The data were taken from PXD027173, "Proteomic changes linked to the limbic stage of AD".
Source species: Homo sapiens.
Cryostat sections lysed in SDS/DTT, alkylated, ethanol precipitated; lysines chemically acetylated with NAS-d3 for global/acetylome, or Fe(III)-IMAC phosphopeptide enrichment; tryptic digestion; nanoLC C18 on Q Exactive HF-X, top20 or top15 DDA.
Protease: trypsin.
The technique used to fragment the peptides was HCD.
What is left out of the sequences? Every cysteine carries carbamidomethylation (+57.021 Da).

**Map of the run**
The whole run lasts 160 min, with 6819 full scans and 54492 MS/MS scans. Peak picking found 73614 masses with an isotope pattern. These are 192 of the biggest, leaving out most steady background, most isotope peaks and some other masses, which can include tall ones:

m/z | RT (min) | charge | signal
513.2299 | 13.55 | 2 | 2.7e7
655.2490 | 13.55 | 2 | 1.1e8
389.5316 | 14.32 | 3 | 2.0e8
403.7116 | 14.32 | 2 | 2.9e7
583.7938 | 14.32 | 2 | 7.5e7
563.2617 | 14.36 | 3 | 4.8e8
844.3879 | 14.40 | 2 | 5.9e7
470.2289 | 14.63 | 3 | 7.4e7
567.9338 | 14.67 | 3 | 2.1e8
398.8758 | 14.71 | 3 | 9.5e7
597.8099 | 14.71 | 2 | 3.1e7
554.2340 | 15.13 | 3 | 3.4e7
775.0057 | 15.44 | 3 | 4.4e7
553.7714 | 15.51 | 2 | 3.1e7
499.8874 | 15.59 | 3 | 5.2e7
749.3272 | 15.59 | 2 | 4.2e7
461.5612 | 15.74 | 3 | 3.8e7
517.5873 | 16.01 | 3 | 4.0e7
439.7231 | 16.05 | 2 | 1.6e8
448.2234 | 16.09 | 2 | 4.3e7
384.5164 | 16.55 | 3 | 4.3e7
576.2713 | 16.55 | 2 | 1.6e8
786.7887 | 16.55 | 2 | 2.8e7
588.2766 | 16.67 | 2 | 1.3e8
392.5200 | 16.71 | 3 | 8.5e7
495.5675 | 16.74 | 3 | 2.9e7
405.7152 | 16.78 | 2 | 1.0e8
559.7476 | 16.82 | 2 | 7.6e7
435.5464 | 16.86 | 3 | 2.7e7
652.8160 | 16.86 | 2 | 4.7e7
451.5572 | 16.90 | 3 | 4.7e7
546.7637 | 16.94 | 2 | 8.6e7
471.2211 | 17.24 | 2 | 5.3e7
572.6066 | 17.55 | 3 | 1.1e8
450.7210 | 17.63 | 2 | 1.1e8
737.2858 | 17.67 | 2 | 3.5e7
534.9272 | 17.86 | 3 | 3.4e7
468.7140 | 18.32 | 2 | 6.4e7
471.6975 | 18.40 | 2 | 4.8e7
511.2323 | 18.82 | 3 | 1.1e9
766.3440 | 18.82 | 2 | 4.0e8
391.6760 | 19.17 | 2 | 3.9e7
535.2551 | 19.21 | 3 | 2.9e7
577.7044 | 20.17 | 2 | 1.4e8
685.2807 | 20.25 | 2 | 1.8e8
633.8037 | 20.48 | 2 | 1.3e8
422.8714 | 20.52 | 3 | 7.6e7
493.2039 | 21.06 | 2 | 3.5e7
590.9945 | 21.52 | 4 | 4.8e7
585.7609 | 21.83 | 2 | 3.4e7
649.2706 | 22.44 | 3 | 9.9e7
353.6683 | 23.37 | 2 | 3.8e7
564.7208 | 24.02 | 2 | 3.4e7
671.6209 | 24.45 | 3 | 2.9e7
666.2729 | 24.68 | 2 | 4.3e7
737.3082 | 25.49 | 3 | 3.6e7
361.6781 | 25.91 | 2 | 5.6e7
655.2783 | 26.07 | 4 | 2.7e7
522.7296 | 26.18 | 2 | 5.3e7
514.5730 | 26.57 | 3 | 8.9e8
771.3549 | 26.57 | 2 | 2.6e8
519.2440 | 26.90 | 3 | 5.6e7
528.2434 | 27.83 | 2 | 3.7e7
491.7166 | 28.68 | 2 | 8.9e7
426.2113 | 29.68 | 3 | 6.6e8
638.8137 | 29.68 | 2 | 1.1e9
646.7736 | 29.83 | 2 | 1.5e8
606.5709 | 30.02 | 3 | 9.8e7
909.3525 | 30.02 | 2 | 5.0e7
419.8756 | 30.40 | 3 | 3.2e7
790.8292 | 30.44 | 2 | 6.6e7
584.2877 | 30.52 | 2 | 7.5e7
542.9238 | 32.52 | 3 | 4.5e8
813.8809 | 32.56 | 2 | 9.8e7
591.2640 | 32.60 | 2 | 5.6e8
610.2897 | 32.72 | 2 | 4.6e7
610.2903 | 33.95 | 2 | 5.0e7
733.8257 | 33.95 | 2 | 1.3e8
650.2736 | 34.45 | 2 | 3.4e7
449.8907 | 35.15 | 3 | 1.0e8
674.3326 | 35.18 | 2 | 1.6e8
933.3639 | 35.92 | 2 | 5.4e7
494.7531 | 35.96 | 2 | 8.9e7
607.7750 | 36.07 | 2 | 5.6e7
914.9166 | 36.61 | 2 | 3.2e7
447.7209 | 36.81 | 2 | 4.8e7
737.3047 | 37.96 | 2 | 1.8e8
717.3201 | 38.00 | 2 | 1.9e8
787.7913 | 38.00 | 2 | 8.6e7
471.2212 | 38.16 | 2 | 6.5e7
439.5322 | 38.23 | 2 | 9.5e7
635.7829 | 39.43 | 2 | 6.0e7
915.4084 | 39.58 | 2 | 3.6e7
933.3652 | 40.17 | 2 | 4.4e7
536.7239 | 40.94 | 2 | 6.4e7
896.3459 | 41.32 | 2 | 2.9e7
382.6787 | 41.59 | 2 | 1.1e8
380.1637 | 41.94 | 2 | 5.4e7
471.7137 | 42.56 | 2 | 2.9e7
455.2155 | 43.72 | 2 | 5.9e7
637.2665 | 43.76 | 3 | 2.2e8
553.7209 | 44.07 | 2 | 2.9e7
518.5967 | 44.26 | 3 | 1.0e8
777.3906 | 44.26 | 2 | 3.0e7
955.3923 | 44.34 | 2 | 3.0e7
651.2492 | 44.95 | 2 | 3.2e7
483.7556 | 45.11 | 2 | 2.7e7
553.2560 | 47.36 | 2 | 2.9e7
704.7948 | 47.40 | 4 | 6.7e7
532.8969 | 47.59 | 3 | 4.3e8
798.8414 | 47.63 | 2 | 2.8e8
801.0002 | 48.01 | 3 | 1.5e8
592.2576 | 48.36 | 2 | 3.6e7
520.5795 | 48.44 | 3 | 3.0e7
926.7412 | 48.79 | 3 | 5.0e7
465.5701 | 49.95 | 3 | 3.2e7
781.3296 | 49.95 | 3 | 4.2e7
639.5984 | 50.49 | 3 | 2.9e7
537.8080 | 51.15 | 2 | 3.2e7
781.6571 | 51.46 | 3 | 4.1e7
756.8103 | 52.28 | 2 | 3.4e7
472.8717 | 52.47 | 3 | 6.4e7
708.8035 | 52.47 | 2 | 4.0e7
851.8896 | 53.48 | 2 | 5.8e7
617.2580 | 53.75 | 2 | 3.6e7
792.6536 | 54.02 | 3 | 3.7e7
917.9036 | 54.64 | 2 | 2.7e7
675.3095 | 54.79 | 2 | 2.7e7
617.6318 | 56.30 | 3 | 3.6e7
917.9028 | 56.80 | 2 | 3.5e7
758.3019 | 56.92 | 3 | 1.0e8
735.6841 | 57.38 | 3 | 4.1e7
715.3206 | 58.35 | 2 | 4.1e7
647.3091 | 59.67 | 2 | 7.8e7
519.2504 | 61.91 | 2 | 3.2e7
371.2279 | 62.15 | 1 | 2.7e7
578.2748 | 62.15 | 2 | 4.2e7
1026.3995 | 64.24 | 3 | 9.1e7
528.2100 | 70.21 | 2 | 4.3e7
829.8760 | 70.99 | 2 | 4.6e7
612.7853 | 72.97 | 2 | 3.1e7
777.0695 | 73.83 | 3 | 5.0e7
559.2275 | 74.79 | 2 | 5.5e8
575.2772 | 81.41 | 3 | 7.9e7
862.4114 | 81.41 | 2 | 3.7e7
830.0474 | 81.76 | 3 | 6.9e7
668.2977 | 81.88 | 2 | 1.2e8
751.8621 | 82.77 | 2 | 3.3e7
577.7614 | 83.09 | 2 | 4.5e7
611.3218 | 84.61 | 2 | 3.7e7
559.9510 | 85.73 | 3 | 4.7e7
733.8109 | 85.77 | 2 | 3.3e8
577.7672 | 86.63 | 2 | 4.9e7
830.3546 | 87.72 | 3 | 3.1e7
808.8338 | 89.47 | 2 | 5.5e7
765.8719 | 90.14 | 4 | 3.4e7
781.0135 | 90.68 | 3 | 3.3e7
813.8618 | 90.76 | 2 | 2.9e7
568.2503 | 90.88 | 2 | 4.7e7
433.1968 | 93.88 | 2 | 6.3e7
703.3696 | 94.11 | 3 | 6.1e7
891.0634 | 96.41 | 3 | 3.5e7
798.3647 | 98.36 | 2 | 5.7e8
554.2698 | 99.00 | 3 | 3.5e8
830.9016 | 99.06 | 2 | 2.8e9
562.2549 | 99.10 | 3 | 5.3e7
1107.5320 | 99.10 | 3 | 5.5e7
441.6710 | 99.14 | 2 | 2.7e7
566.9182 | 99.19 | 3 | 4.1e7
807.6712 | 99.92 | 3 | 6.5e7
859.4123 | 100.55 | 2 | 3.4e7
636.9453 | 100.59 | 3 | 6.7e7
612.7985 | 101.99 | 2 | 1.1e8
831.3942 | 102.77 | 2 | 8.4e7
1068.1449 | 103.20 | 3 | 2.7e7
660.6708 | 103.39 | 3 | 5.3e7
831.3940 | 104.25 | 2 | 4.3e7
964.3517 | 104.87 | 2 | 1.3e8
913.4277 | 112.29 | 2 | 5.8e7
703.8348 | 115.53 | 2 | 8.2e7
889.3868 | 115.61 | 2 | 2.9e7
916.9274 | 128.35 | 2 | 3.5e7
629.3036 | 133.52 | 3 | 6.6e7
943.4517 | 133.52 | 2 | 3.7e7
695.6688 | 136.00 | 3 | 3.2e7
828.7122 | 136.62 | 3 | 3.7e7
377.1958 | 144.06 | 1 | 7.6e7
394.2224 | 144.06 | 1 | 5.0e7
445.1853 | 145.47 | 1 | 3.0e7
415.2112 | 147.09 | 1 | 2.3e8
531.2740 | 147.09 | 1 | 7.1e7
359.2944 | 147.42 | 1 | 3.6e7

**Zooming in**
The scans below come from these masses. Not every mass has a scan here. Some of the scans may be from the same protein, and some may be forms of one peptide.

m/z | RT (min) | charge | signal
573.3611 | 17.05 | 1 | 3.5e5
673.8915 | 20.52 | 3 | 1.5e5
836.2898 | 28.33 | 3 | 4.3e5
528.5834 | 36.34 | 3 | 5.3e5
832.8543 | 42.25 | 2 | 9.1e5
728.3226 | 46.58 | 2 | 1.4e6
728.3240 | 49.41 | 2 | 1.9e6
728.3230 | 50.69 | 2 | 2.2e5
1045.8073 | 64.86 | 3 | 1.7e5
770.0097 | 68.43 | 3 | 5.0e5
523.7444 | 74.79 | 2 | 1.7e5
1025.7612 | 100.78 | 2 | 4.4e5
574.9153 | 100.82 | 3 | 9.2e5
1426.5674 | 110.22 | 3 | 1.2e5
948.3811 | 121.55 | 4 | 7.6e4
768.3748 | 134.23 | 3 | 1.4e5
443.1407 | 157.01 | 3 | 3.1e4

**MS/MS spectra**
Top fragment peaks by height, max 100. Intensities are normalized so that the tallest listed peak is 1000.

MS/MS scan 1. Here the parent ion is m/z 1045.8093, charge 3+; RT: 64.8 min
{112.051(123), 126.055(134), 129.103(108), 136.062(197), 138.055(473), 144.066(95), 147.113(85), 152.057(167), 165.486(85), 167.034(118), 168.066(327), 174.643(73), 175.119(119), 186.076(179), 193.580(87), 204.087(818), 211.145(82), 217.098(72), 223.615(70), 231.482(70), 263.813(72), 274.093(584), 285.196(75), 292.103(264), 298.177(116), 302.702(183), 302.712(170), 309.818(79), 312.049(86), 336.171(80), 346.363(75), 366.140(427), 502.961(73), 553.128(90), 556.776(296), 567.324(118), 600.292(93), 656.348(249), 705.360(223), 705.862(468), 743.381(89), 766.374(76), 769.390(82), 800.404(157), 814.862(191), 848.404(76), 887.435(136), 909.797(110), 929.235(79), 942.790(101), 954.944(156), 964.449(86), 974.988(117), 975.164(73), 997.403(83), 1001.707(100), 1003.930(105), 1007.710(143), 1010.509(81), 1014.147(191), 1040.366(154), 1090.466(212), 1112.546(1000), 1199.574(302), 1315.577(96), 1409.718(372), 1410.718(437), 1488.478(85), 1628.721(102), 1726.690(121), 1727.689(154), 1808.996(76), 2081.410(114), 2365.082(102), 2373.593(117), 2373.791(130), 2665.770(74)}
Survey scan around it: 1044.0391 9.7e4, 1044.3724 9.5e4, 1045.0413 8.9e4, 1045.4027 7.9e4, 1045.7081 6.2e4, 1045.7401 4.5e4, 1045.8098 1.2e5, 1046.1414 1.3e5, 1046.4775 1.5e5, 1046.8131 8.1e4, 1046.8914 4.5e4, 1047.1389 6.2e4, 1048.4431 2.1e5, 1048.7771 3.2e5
Interpretation: SGS(+79.97)PSQQRLS(+79.97)PQGQQPLSPQSGSPQQQR (0.40); or SGSPS(+79.97)QQRLS(+79.97)PQGQQPLSPQSGSPQQQR (0.15); or S(+79.97)GS(+79.97)PSQQRLSPQGQQPLSPQSGSPQQQR (0.10); or S(+79.97)GSPSQQRLS(+79.97)PQGQQPLSPQSGSPQQQR (0.10); or other (0.25)
These differ only in where the modification sits.
Source protein: Synapsin-3 (SYN3, O14994), if the peptide is right
Identified fragments (first sequence): y10 1112.546, y13 isotope 1410.718, y13 1409.718, y11 1199.574, y10^2 556.776, y5 656.348, y13^2 705.360, b10-H3PO4 1090.466, b15-H3PO4^2 814.862, y7 800.404, b15 isotope 1727.689, y8 887.435, b15 1726.690, y1 175.119, int. PLS 298.177, b18-NH3^2 1003.930, b15-H3PO4 1628.721, b12-H3PO4 1315.577, y11^2 600.292, y6 743.381, y14^2 769.390

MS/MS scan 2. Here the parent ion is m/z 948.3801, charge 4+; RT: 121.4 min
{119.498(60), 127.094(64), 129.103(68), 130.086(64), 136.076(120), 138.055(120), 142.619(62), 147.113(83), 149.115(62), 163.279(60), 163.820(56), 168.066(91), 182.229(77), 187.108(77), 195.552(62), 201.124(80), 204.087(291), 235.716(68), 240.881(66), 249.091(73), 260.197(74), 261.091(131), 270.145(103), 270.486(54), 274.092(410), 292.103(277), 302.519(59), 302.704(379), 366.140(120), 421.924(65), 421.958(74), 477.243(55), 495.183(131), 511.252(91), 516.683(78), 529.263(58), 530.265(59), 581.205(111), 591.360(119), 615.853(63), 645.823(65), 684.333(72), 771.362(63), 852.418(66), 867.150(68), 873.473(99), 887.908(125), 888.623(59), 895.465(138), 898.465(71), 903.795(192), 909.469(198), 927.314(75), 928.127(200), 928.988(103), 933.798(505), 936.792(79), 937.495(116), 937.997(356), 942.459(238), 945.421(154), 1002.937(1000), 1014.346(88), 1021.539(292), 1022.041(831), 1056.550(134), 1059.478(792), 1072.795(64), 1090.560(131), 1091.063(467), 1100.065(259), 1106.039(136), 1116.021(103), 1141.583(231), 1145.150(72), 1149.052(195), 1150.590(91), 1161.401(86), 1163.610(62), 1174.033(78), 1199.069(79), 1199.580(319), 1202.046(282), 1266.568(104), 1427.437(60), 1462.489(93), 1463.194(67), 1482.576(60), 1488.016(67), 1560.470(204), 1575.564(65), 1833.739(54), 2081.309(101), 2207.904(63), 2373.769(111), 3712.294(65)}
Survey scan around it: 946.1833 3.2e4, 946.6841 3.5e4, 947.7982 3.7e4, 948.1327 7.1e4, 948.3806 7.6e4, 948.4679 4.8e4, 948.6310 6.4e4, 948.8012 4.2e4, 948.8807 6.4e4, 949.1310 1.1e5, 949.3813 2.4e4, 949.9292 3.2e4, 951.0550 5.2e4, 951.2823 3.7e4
Interpretation: MES(+79.97)EGGADDSAEEGDLLDDDDNEDRGDDQLELIK (0.50); or MESEGGADDS(+79.97)AEEGDLLDDDDNEDRGDDQLELIK (0.40)
These differ only in where the modification sits.
Source protein: Heterogeneous nuclear ribonucleoproteins C1/C2 (HNRNPC, P07910)
Identified fragments (first sequence): y17^2 1002.937, y18^2 1059.478, y21^2 1202.046, b15 1560.470, y16^2 945.421, b2 261.091, y15^2 887.908, y22^2 1266.568, y19^2 1116.021, b15-H3PO4 1462.489, b12-H3PO4 1161.401, y1 147.113, y2 260.197, y1-H2O 129.103, b16-H3PO4 1575.564, y1-NH3 130.086, b14-H2O 1427.437

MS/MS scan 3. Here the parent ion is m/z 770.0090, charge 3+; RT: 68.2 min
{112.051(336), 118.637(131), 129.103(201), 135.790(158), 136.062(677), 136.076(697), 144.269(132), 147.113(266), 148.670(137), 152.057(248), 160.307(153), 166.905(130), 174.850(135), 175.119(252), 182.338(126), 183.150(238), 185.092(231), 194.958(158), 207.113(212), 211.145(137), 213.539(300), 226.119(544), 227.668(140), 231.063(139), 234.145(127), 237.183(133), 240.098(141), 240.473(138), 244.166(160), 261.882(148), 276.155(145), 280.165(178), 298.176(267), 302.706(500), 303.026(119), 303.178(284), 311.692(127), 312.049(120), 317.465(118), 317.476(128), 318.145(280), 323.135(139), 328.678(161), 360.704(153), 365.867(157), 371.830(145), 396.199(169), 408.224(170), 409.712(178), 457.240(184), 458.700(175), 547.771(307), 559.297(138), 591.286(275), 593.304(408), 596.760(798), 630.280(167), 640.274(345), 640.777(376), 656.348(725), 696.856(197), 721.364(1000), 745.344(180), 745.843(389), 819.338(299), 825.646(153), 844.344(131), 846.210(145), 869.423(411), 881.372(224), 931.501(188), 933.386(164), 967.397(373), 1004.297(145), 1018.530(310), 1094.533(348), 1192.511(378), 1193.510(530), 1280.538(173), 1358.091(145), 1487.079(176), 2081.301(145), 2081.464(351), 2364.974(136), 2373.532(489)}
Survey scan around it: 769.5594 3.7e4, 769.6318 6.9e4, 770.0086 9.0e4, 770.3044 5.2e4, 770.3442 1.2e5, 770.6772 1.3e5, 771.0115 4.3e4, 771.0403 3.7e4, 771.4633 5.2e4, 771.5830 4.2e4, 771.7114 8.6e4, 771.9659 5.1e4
Interpretation: LS(+79.97)PQGQQPLSPQSGS(+79.97)PQQQR (0.90); or LS(+79.97)PQGQQPLSPQS(+79.97)GSPQQQR (0.10)
These differ only in where the modification sits.
Source protein: Synapsin-3 (SYN3, O14994)
Identified fragments (first sequence): b7-H3PO4 721.364, y10^2 596.760, y5 656.348, y10 isotope 1193.510, y8-H3PO4 869.423, b6-H3PO4 593.304, y10 1192.511, y11^2 isotope 640.777, y8 967.397, y10-H3PO4 1094.533, y11^2 640.274, b10-H3PO4 1018.530, y10-H3PO4^2 547.771, b7 819.338, y2 303.178, y11-H3PO4^2 591.286, int. PLS 298.176, y1 175.119, b9-H3PO4 931.501, y13^2 745.344, b3-H3PO4 280.165, b4-H3PO4 408.224, y5^2 328.678, y4 559.297

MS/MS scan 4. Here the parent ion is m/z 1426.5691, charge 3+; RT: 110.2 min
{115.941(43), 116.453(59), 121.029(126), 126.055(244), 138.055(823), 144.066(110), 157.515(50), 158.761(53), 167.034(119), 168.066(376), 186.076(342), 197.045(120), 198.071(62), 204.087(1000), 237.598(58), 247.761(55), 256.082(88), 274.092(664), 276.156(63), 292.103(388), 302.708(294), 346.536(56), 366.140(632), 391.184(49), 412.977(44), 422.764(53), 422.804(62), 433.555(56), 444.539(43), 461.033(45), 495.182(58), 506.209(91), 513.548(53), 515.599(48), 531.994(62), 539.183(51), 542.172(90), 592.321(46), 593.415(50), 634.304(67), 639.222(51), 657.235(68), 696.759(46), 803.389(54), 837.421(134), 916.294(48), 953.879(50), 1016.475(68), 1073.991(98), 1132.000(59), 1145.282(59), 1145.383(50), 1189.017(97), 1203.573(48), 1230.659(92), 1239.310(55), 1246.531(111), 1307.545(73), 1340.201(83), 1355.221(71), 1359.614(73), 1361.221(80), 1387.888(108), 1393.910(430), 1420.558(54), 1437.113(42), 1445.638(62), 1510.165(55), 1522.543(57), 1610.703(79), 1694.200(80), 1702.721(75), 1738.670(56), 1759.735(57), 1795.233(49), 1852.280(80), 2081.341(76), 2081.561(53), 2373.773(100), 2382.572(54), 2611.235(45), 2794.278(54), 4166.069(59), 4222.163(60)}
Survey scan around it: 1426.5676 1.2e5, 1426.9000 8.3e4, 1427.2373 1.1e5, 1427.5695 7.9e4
Interpretation: MESEGGADDS(+79.97)AEEGDLLDDDDNEDRGDDQLELIKDDEK (0.85); or other (0.15)
Source protein: Heterogeneous nuclear ribonucleoproteins C1/C2 (HNRNPC, P07910)
Identified fragments: precursor-H3PO4^3 1393.910, y14^2 837.421, y21^2 1246.531, y18^2 1073.991, y20^2 1189.017, y10 1230.659, y4 506.209, y34-H3PO4^2 1852.280, y23^2 1359.614, y17^2 1016.475, y5 634.304, y2 276.156, y25^2 1445.638, y31-H3PO4^2 1759.735, y26^2 1510.165, precursor-H2O^3 1420.558, y3 391.184

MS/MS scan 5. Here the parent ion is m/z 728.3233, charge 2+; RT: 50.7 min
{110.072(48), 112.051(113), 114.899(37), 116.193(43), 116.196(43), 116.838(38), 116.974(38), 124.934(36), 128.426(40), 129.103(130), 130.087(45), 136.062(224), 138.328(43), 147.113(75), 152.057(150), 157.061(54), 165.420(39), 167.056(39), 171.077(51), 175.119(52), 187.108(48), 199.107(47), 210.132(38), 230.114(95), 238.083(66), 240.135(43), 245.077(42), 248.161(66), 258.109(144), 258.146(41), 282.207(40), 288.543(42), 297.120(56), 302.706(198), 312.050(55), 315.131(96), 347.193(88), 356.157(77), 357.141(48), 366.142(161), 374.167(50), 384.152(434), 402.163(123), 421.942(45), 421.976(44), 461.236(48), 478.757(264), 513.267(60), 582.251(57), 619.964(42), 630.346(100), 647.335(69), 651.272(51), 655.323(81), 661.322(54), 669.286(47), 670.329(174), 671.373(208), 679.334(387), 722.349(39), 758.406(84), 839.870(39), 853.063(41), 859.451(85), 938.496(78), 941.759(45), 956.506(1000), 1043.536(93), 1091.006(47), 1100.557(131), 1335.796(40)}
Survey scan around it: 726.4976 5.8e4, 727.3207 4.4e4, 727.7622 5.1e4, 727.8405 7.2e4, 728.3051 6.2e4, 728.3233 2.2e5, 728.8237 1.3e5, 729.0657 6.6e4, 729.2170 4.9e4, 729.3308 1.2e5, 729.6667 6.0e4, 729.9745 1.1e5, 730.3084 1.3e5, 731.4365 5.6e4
Interpretation: S(+79.97)STGSPTSPLNAEK (0.50); or SS(+79.97)TGSPTSPLNAEK (0.45)
These differ only in where the modification sits.
Source protein: Myosin light chain kinase, smooth muscle (MYLK, Q15746)
Identified fragments (first sequence): y9 956.506, precursor-H3PO4^2 679.334, y9^2 478.757, y6 671.373, b3-H3PO4 258.109, y11 1100.557, y1-H2O 129.103, b5-H3PO4 402.163, b4-H3PO4 315.131, y10 1043.536, y3 347.193, y8 859.451, y7 758.406, y9-H2O 938.496, y1 147.113, y10-H2O^2 513.267, b2-H3PO4 157.061, y4 461.236, int. PT 199.107, y1-NH3 130.087, y2-H2O 258.146

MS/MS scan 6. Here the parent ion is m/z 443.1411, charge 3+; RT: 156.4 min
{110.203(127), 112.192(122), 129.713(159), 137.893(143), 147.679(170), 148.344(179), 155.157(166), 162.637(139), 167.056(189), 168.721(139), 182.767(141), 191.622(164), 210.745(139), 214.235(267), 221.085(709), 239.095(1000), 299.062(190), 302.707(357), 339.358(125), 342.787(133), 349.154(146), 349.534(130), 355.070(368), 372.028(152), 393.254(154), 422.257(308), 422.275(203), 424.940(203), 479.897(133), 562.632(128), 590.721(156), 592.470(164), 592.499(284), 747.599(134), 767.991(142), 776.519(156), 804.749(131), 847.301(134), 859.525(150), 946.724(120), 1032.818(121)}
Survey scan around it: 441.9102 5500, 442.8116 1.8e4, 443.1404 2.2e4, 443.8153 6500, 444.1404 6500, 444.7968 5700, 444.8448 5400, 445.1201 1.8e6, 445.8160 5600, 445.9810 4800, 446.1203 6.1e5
Interpretation: no peptide assigned

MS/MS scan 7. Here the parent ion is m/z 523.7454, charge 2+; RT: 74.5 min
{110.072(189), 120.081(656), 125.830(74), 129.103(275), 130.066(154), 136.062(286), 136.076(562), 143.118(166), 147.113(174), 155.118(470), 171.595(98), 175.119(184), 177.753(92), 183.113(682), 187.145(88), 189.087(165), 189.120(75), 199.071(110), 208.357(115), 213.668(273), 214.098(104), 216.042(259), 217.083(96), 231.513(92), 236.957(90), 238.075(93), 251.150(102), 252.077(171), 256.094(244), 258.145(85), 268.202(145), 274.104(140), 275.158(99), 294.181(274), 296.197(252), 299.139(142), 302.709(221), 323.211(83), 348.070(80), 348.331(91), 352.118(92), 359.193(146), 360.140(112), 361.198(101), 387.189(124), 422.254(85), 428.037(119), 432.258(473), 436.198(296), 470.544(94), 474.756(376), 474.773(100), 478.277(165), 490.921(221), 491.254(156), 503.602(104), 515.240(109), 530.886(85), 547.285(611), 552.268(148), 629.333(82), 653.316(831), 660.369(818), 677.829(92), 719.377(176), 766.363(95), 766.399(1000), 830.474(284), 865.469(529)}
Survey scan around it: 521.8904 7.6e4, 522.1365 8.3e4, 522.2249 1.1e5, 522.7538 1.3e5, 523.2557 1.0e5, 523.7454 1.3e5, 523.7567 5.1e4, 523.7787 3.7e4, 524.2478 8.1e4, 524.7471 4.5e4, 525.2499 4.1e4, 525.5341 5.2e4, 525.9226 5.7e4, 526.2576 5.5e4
Interpretation: T(+79.97)VITEEFK (0.99)
Source protein: Far upstream element-binding protein 3 (FUBP3, Q96I24)
Identified fragments: y6 766.399, y5 653.316, b2-H3PO4 183.113, immonium F 120.081, y7 865.469, precursor-H3PO4^2 474.756, y1-H2O 129.103, y2 294.181, b3-H3PO4 296.197, y1 147.113, y4 552.268, int. TEE 360.140

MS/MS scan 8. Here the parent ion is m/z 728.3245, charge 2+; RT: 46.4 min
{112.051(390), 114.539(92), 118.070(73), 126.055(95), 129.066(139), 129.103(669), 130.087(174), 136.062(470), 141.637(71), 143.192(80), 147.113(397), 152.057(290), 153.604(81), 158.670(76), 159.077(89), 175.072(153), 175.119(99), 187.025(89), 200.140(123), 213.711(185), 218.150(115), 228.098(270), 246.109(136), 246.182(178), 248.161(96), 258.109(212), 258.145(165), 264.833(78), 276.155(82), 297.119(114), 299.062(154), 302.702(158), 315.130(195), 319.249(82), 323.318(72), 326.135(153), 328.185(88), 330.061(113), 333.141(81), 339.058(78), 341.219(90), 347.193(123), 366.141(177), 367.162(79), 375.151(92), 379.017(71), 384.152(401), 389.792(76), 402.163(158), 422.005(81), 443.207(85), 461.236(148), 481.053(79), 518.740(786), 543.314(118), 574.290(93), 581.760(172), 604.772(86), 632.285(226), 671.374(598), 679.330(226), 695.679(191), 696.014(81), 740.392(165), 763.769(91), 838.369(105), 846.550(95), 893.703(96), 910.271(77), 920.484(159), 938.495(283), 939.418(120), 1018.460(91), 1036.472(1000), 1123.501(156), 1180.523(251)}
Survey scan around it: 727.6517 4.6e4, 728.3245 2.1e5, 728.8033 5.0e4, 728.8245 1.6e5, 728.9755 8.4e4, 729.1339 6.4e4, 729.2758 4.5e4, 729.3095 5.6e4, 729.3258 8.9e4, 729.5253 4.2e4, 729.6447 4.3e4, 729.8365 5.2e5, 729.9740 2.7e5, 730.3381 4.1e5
Interpretation: SSTGSPTS(+79.97)PLNAEK (0.99)
Source protein: Myosin light chain kinase, smooth muscle (MYLK, Q15746)
Identified fragments: y9 1036.472, y9^2 518.740, y1-H2O 129.103, y6 671.374, y1 147.113, y9-H3PO4 938.495, int. STG-H2O 228.098, y11 1180.523, precursor-H3PO4^2 679.330, y12-H2O^2 632.285, b3-H2O 258.109, b4-H2O 315.130, y1-NH3 130.087, y11-H2O^2 581.760, y2-H2O 258.145, y7-H3PO4 740.392, b5-H2O 402.163, y10 1123.501, b2 175.072, y4 461.236, int. STG 246.109, y3 347.193, y8 939.418, y7 838.369, y9-H2O 1018.460, int. TG 159.077, y2 276.155, b4 333.141

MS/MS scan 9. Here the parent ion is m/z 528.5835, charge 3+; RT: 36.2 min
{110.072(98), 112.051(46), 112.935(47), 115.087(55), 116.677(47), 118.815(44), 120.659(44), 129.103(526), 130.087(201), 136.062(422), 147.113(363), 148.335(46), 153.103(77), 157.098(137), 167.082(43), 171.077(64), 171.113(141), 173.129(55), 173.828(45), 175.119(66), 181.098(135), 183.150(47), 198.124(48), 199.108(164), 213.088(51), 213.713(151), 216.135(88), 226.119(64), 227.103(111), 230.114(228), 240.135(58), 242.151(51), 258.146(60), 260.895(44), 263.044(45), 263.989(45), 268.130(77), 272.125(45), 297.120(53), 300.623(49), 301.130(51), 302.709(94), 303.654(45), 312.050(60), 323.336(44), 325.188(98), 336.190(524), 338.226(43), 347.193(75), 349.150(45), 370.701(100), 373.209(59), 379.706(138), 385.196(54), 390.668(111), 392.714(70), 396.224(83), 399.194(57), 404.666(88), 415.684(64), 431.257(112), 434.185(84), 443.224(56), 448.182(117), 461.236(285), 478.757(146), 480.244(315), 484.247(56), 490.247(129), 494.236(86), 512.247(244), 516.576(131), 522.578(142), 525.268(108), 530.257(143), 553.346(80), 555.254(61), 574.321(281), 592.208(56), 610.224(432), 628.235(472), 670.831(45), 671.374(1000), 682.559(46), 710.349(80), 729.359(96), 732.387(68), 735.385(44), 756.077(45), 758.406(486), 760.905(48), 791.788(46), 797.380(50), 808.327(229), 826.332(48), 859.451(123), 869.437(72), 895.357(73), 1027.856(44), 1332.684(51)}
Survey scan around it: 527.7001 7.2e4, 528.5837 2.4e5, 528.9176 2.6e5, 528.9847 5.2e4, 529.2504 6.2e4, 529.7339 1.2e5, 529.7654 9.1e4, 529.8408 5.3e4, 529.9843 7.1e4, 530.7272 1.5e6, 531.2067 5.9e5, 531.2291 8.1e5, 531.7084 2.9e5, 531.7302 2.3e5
Against scan 8, the neutral mass is about 128.09 Da heavier. Recurring here: scan 8's y1, y3, y4 and y6.
Interpretation: KSS(+79.97)TGSPTSPLNAEK (0.60); or KSST(+79.97)GSPTSPLNAEK (0.25); or KSSTGS(+79.97)PTSPLNAEK (0.10)
These differ only in where the modification sits.
Source protein: Myosin light chain kinase, smooth muscle (MYLK, Q15746)
Identified fragments (first sequence): y6 671.374, y1-H2O 129.103, y6^2 336.190, y7 758.406, b6 628.235, b6-H2O 610.224, y1 147.113, y4 461.236, y5 574.321, b8-H2O 808.327, y1-NH3 130.087, b2-NH3 199.108, y9^2 478.757, b6-H3PO4 530.257, precursor-H2O^3 522.578, y7^2 379.706, y8 859.451, b9-H2O^2 448.182, int. PLNAE 525.268, y7-H2O^2 370.701, int. PLN 325.188, b8-H2O^2 404.666, b2 216.135, int. PLNA 396.224, y3 347.193, b9-H2O 895.357, y2-H2O 258.146, b5-H3PO4 443.224, b8 826.332, b2-H2O 198.124

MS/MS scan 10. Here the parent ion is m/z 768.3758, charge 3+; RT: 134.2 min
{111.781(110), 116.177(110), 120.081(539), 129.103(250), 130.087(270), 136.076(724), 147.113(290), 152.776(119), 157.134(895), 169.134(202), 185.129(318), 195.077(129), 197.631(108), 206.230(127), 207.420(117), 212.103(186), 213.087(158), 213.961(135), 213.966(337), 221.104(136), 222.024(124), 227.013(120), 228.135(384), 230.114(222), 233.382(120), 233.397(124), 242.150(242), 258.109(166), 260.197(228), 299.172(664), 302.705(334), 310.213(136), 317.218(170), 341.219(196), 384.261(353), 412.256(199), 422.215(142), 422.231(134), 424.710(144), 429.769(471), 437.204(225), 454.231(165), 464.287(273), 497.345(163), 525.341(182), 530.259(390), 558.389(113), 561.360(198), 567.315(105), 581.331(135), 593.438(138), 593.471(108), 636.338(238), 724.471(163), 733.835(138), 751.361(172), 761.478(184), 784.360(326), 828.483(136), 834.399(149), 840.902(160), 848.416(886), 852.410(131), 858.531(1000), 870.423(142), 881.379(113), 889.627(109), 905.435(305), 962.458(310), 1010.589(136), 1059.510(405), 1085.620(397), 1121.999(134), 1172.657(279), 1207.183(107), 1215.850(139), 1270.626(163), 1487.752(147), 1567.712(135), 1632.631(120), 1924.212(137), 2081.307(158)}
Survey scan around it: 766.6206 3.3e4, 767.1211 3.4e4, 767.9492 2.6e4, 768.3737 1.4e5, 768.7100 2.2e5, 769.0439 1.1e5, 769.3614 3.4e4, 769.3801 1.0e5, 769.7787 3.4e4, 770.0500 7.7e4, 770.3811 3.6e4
Interpretation: QEPVITDSYSGS(+79.97)TPSITSLIK (0.55); or QEPVITDSYSGST(+79.97)PSITSLIK (0.35); or QEPVITDSYS(+79.97)GSTPSITSLIK (0.05)
These differ only in where the modification sits.
Source protein: DmX-like protein 1 (DMXL1, Q9Y485)
Identified fragments (first sequence): y8 858.531, immonium Y 136.076, y8^2 429.769, y11-H3PO4 1085.620, y1 147.113, y12-H3PO4 1172.657, y1-NH3 130.087, y1-H2O 129.103, y2 260.197, b4-NH3 437.204, a2 230.114, y5 561.360, y7 761.478, b2 258.109, b4 454.231, y12 1270.626, b8 870.423, int. PVI 310.213, b8-H2O 852.410, b5 567.315

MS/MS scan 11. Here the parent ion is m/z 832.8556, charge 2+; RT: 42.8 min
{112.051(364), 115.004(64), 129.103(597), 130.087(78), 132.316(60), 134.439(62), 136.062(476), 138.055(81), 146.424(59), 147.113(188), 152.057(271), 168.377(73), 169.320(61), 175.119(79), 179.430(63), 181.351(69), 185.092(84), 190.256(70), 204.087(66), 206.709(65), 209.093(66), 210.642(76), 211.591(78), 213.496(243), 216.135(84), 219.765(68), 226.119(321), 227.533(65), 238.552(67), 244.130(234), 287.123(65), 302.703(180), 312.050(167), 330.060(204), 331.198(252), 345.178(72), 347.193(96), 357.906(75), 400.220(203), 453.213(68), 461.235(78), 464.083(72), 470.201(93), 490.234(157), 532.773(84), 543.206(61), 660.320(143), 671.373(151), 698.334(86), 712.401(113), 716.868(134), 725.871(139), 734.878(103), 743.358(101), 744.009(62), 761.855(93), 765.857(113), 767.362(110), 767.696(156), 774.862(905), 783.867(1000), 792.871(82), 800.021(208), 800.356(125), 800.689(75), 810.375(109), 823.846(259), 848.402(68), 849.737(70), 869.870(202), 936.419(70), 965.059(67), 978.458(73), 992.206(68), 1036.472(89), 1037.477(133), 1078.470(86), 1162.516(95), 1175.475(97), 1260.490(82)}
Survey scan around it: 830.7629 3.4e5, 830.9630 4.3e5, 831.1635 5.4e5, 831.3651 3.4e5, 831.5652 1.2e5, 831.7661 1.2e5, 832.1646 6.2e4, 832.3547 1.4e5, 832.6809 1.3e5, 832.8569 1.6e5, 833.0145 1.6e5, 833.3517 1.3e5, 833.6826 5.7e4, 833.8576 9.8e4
Interpretation: KSSTGS(+79.97)PTS(+79.97)PLNAEK at M+1 (0.65); or KSSTGS(+79.97)PT(+79.97)SPLNAEK at M+1 (0.05); or other (0.30)
These differ only in where the modification sits.
Source protein: Myosin light chain kinase, smooth muscle (MYLK, Q15746), if the peptide is right
Identified fragments (first sequence): y1-H2O 129.103, precursor-NH3^2 823.846, y1 147.113, y6 671.373, y9 isotope 1037.477, y3 347.193, y11-H3PO4 1162.516, y9 1036.472, b2 216.135, y11 1260.490, y1-NH3 130.087, b5 461.235

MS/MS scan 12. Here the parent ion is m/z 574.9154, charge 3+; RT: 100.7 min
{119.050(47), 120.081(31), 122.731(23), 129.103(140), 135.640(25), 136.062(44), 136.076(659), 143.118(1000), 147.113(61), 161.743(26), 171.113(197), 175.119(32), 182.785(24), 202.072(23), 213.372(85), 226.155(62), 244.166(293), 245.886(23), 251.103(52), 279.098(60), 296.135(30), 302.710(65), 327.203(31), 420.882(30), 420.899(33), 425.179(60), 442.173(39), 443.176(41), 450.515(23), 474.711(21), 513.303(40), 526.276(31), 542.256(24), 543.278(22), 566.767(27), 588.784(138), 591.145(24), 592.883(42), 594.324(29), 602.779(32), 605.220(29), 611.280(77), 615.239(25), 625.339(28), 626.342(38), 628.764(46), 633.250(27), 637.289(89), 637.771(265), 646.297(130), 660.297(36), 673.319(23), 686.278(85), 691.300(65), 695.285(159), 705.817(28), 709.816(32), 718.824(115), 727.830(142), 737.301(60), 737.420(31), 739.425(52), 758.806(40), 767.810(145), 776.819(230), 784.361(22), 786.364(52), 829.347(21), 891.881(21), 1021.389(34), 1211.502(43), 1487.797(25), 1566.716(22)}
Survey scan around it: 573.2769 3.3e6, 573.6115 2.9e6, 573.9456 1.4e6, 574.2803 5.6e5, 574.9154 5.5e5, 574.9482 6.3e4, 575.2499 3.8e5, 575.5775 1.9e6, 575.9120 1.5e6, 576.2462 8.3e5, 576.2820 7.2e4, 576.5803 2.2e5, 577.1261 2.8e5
Interpretation: no reliable match

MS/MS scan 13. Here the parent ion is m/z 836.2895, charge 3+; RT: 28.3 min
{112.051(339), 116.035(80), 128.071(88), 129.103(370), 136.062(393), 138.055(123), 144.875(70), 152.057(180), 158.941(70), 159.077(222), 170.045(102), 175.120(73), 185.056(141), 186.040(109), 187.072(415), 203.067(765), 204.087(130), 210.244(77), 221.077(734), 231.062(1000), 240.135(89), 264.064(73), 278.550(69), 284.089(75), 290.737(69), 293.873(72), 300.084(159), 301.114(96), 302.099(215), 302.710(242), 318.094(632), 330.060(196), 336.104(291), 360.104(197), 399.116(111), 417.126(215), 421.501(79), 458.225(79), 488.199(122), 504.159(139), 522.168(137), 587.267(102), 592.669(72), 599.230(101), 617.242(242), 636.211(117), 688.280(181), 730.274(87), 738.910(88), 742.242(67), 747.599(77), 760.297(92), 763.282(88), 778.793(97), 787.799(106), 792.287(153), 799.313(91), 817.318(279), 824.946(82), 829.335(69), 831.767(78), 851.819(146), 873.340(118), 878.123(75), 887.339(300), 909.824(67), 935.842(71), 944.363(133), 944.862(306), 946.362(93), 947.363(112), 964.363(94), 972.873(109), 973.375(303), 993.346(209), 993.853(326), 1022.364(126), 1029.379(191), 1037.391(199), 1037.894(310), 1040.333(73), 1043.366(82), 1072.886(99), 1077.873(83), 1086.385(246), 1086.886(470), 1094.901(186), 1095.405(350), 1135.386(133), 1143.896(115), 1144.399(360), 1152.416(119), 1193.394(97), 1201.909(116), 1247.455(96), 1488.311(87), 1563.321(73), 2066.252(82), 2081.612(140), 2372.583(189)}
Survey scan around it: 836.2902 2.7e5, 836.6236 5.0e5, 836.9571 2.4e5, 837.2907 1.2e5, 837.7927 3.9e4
Interpretation: DDEKEAEEGEDDRDS(+79.97)ANGEDDS (0.99)
Source protein: Heterogeneous nuclear ribonucleoproteins C1/C2 (HNRNPC, P07910)
Identified fragments: b2 231.062, a2 203.067, y2 221.077, y3-H2O 318.094, b19^2 isotope 1086.886, int. EG 187.072, b20-H3PO4^2 isotope 1095.405, b17^2 isotope 993.853, b19-H3PO4^2 isotope 1037.894, b16-H3PO4^2 887.339, y3 336.104, b7 817.318, b19^2 1086.385, b5 617.242, int. EG-CO 159.077, int. GED 302.099, int. GEDD 417.126, b17^2 993.346, b19-H3PO4^2 1037.391, b3 360.104, b20-H3PO4^2 1094.901, b6 688.280, b15-H3PO4^2 851.819, y5-H2O 504.159, y5 522.168, b20-NH3^2 1135.386, b17-H3PO4^2 944.363, b4 488.199, b21-H3PO4^2 1152.416, y6 636.211, b20^2 1143.896, b8 isotope 947.363, b18-H3PO4^2 972.873, b5-H2O 599.230, int. NGE 301.114, b11 1247.455, b8 946.362, b7-H2O 799.313, b19-NH3^2 1077.873, int. EKEA 458.225, int. GED-H2O 284.089

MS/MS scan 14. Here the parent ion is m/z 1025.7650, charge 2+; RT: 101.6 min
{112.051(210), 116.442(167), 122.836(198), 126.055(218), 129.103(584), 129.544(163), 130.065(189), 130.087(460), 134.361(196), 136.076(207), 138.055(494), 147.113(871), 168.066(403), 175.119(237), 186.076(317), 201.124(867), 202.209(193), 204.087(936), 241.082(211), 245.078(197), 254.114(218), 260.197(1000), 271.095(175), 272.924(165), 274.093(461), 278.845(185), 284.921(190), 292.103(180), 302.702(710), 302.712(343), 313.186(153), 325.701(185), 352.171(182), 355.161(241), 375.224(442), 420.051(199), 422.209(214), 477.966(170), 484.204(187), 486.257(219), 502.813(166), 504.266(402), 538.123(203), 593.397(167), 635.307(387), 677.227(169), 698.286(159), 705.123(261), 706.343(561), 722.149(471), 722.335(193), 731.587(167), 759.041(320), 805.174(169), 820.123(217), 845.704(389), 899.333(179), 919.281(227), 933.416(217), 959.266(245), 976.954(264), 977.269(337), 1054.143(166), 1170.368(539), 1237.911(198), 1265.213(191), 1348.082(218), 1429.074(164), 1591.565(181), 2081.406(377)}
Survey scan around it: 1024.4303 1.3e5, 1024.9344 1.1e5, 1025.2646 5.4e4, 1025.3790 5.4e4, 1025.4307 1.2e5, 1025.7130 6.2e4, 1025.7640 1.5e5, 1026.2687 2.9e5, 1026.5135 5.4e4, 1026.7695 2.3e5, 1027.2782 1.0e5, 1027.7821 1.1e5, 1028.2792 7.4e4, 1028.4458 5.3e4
Interpretation: none found

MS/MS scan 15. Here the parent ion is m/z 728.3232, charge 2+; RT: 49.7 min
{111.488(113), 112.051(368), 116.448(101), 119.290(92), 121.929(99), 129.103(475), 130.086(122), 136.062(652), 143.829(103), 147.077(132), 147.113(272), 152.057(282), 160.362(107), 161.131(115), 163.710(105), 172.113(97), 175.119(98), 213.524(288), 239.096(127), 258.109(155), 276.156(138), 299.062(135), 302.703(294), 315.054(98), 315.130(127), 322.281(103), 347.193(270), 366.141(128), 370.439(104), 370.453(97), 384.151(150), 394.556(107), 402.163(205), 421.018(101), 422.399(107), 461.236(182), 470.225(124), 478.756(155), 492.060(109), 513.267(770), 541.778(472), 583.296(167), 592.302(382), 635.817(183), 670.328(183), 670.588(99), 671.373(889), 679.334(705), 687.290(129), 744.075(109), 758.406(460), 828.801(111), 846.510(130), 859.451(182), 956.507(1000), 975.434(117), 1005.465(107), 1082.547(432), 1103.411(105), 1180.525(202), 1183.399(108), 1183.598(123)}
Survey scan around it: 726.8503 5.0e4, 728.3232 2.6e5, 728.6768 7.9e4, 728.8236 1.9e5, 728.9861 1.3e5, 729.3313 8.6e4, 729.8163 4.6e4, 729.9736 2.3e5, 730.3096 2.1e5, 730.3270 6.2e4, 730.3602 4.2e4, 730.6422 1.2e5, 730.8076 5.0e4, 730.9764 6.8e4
Same precursor as scan 8, but 3 min later. A modification may sit on another residue here, which would move the fragments between the two sites. Recurring here: that scan's y1, y2, y3, y4, y6 and y11.
Interpretation: SSTGS(+79.97)PTSPLNAEK (0.99)
Source protein: Myosin light chain kinase, smooth muscle (MYLK, Q15746)
Identified fragments: y9 956.507, y6 671.373, y10-H3PO4^2 513.267, precursor-H3PO4^2 679.334, y1-H2O 129.103, y11-H3PO4^2 541.778, y7 758.406, y11-H3PO4 1082.547, y12-H3PO4^2 592.302, y1 147.113, y3 347.193, b5-H3PO4 402.163, y11 1180.525, y13-H3PO4^2 635.817, y4 461.236, y8 859.451, b3-H2O 258.109, y9^2 478.756, y2 276.156, a2 147.077, b8-H3PO4 687.290, b4-H2O 315.130, y12-H3PO4 1183.598, y1-NH3 130.086

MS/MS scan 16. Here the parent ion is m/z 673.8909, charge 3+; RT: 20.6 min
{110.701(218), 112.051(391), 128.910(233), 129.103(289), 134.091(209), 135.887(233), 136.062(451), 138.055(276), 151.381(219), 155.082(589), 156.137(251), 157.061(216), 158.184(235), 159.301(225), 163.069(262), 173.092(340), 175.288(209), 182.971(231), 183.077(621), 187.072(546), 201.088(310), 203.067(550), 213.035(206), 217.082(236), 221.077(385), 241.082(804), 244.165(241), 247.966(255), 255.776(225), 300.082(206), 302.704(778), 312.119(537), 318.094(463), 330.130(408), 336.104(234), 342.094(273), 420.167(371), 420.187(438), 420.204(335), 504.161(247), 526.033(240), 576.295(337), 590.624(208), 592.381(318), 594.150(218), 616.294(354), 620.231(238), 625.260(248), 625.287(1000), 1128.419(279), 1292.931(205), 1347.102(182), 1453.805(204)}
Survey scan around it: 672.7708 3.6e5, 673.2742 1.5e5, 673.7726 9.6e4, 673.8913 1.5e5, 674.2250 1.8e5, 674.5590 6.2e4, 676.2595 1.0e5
Relative to scan 13, the neutral mass is about 487.20 Da lighter. Recurring here: scan 13's y2 and y3. Shifted by that mass: that scan's b6 to 201.088 (b2 here), b7 to 330.130 (b3 here).
Interpretation: EAEEGEDDRDS(+79.97)ANGEDDS (0.55); or other (0.45)
Source protein: Heterogeneous nuclear ribonucleoproteins C1/C2 (HNRNPC, P07910), if the peptide is right
Identified fragments: b2-H2O 183.077, y2-H2O 203.067, b3-H2O 312.119, y3-H2O 318.094, b3 330.130, y2 221.077, a2 173.092, b2 201.088, b10-H2O 1128.419, y5-H2O 504.161, y3 336.104

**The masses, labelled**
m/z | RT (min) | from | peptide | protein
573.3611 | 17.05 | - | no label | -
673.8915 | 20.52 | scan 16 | EAEEGEDDRDS(+79.97)ANGEDDS (uncertain) | HNRNPC, if the peptide is right
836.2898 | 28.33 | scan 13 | DDEKEAEEGEDDRDS(+79.97)ANGEDDS | HNRNPC
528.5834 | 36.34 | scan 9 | KSS(+79.97)TGSPTSPLNAEK (site uncertain) | MYLK
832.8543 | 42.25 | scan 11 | KSSTGS(+79.97)PTS(+79.97)PLNAEK at M+1 (uncertain) | MYLK, if the peptide is right
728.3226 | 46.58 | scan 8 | SSTGSPTS(+79.97)PLNAEK | MYLK
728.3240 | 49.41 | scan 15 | SSTGS(+79.97)PTSPLNAEK | MYLK
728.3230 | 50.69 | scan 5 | S(+79.97)STGSPTSPLNAEK (site uncertain) | MYLK
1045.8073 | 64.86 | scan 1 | SGS(+79.97)PSQQRLS(+79.97)PQGQQPLSPQSGSPQQQR (only a guess) | SYN3, if the peptide is right
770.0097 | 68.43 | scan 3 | LS(+79.97)PQGQQPLSPQSGS(+79.97)PQQQR (site uncertain) | SYN3
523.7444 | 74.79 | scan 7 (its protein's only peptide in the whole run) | T(+79.97)VITEEFK | FUBP3 (rests on one peptide)
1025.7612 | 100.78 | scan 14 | no label | -
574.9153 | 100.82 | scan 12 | no label | -
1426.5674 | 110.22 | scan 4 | MESEGGADDS(+79.97)AEEGDLLDDDDNEDRGDDQLELIKDDEK | HNRNPC
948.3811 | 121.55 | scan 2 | MES(+79.97)EGGADDSAEEGDLLDDDDNEDRGDDQLELIK (site uncertain) | HNRNPC
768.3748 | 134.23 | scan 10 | QEPVITDSYSGS(+79.97)TPSITSLIK (site uncertain) | DMXL1
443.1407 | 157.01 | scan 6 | no label | -

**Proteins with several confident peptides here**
- Scans 2, 4 and 13: 3 peptides of Heterogeneous nuclear ribonucleoproteins C1/C2 (HNRNPC, P07910). These scans cover residues 251-306 of its 306 residues. Scan 16 may belong here too.
- Scans 5, 8, 9 and 15: 2 peptides of Myosin light chain kinase, smooth muscle (MYLK, Q15746). These scans cover residues 1771-1785 of its 1914 residues. Scan 11 may belong here too.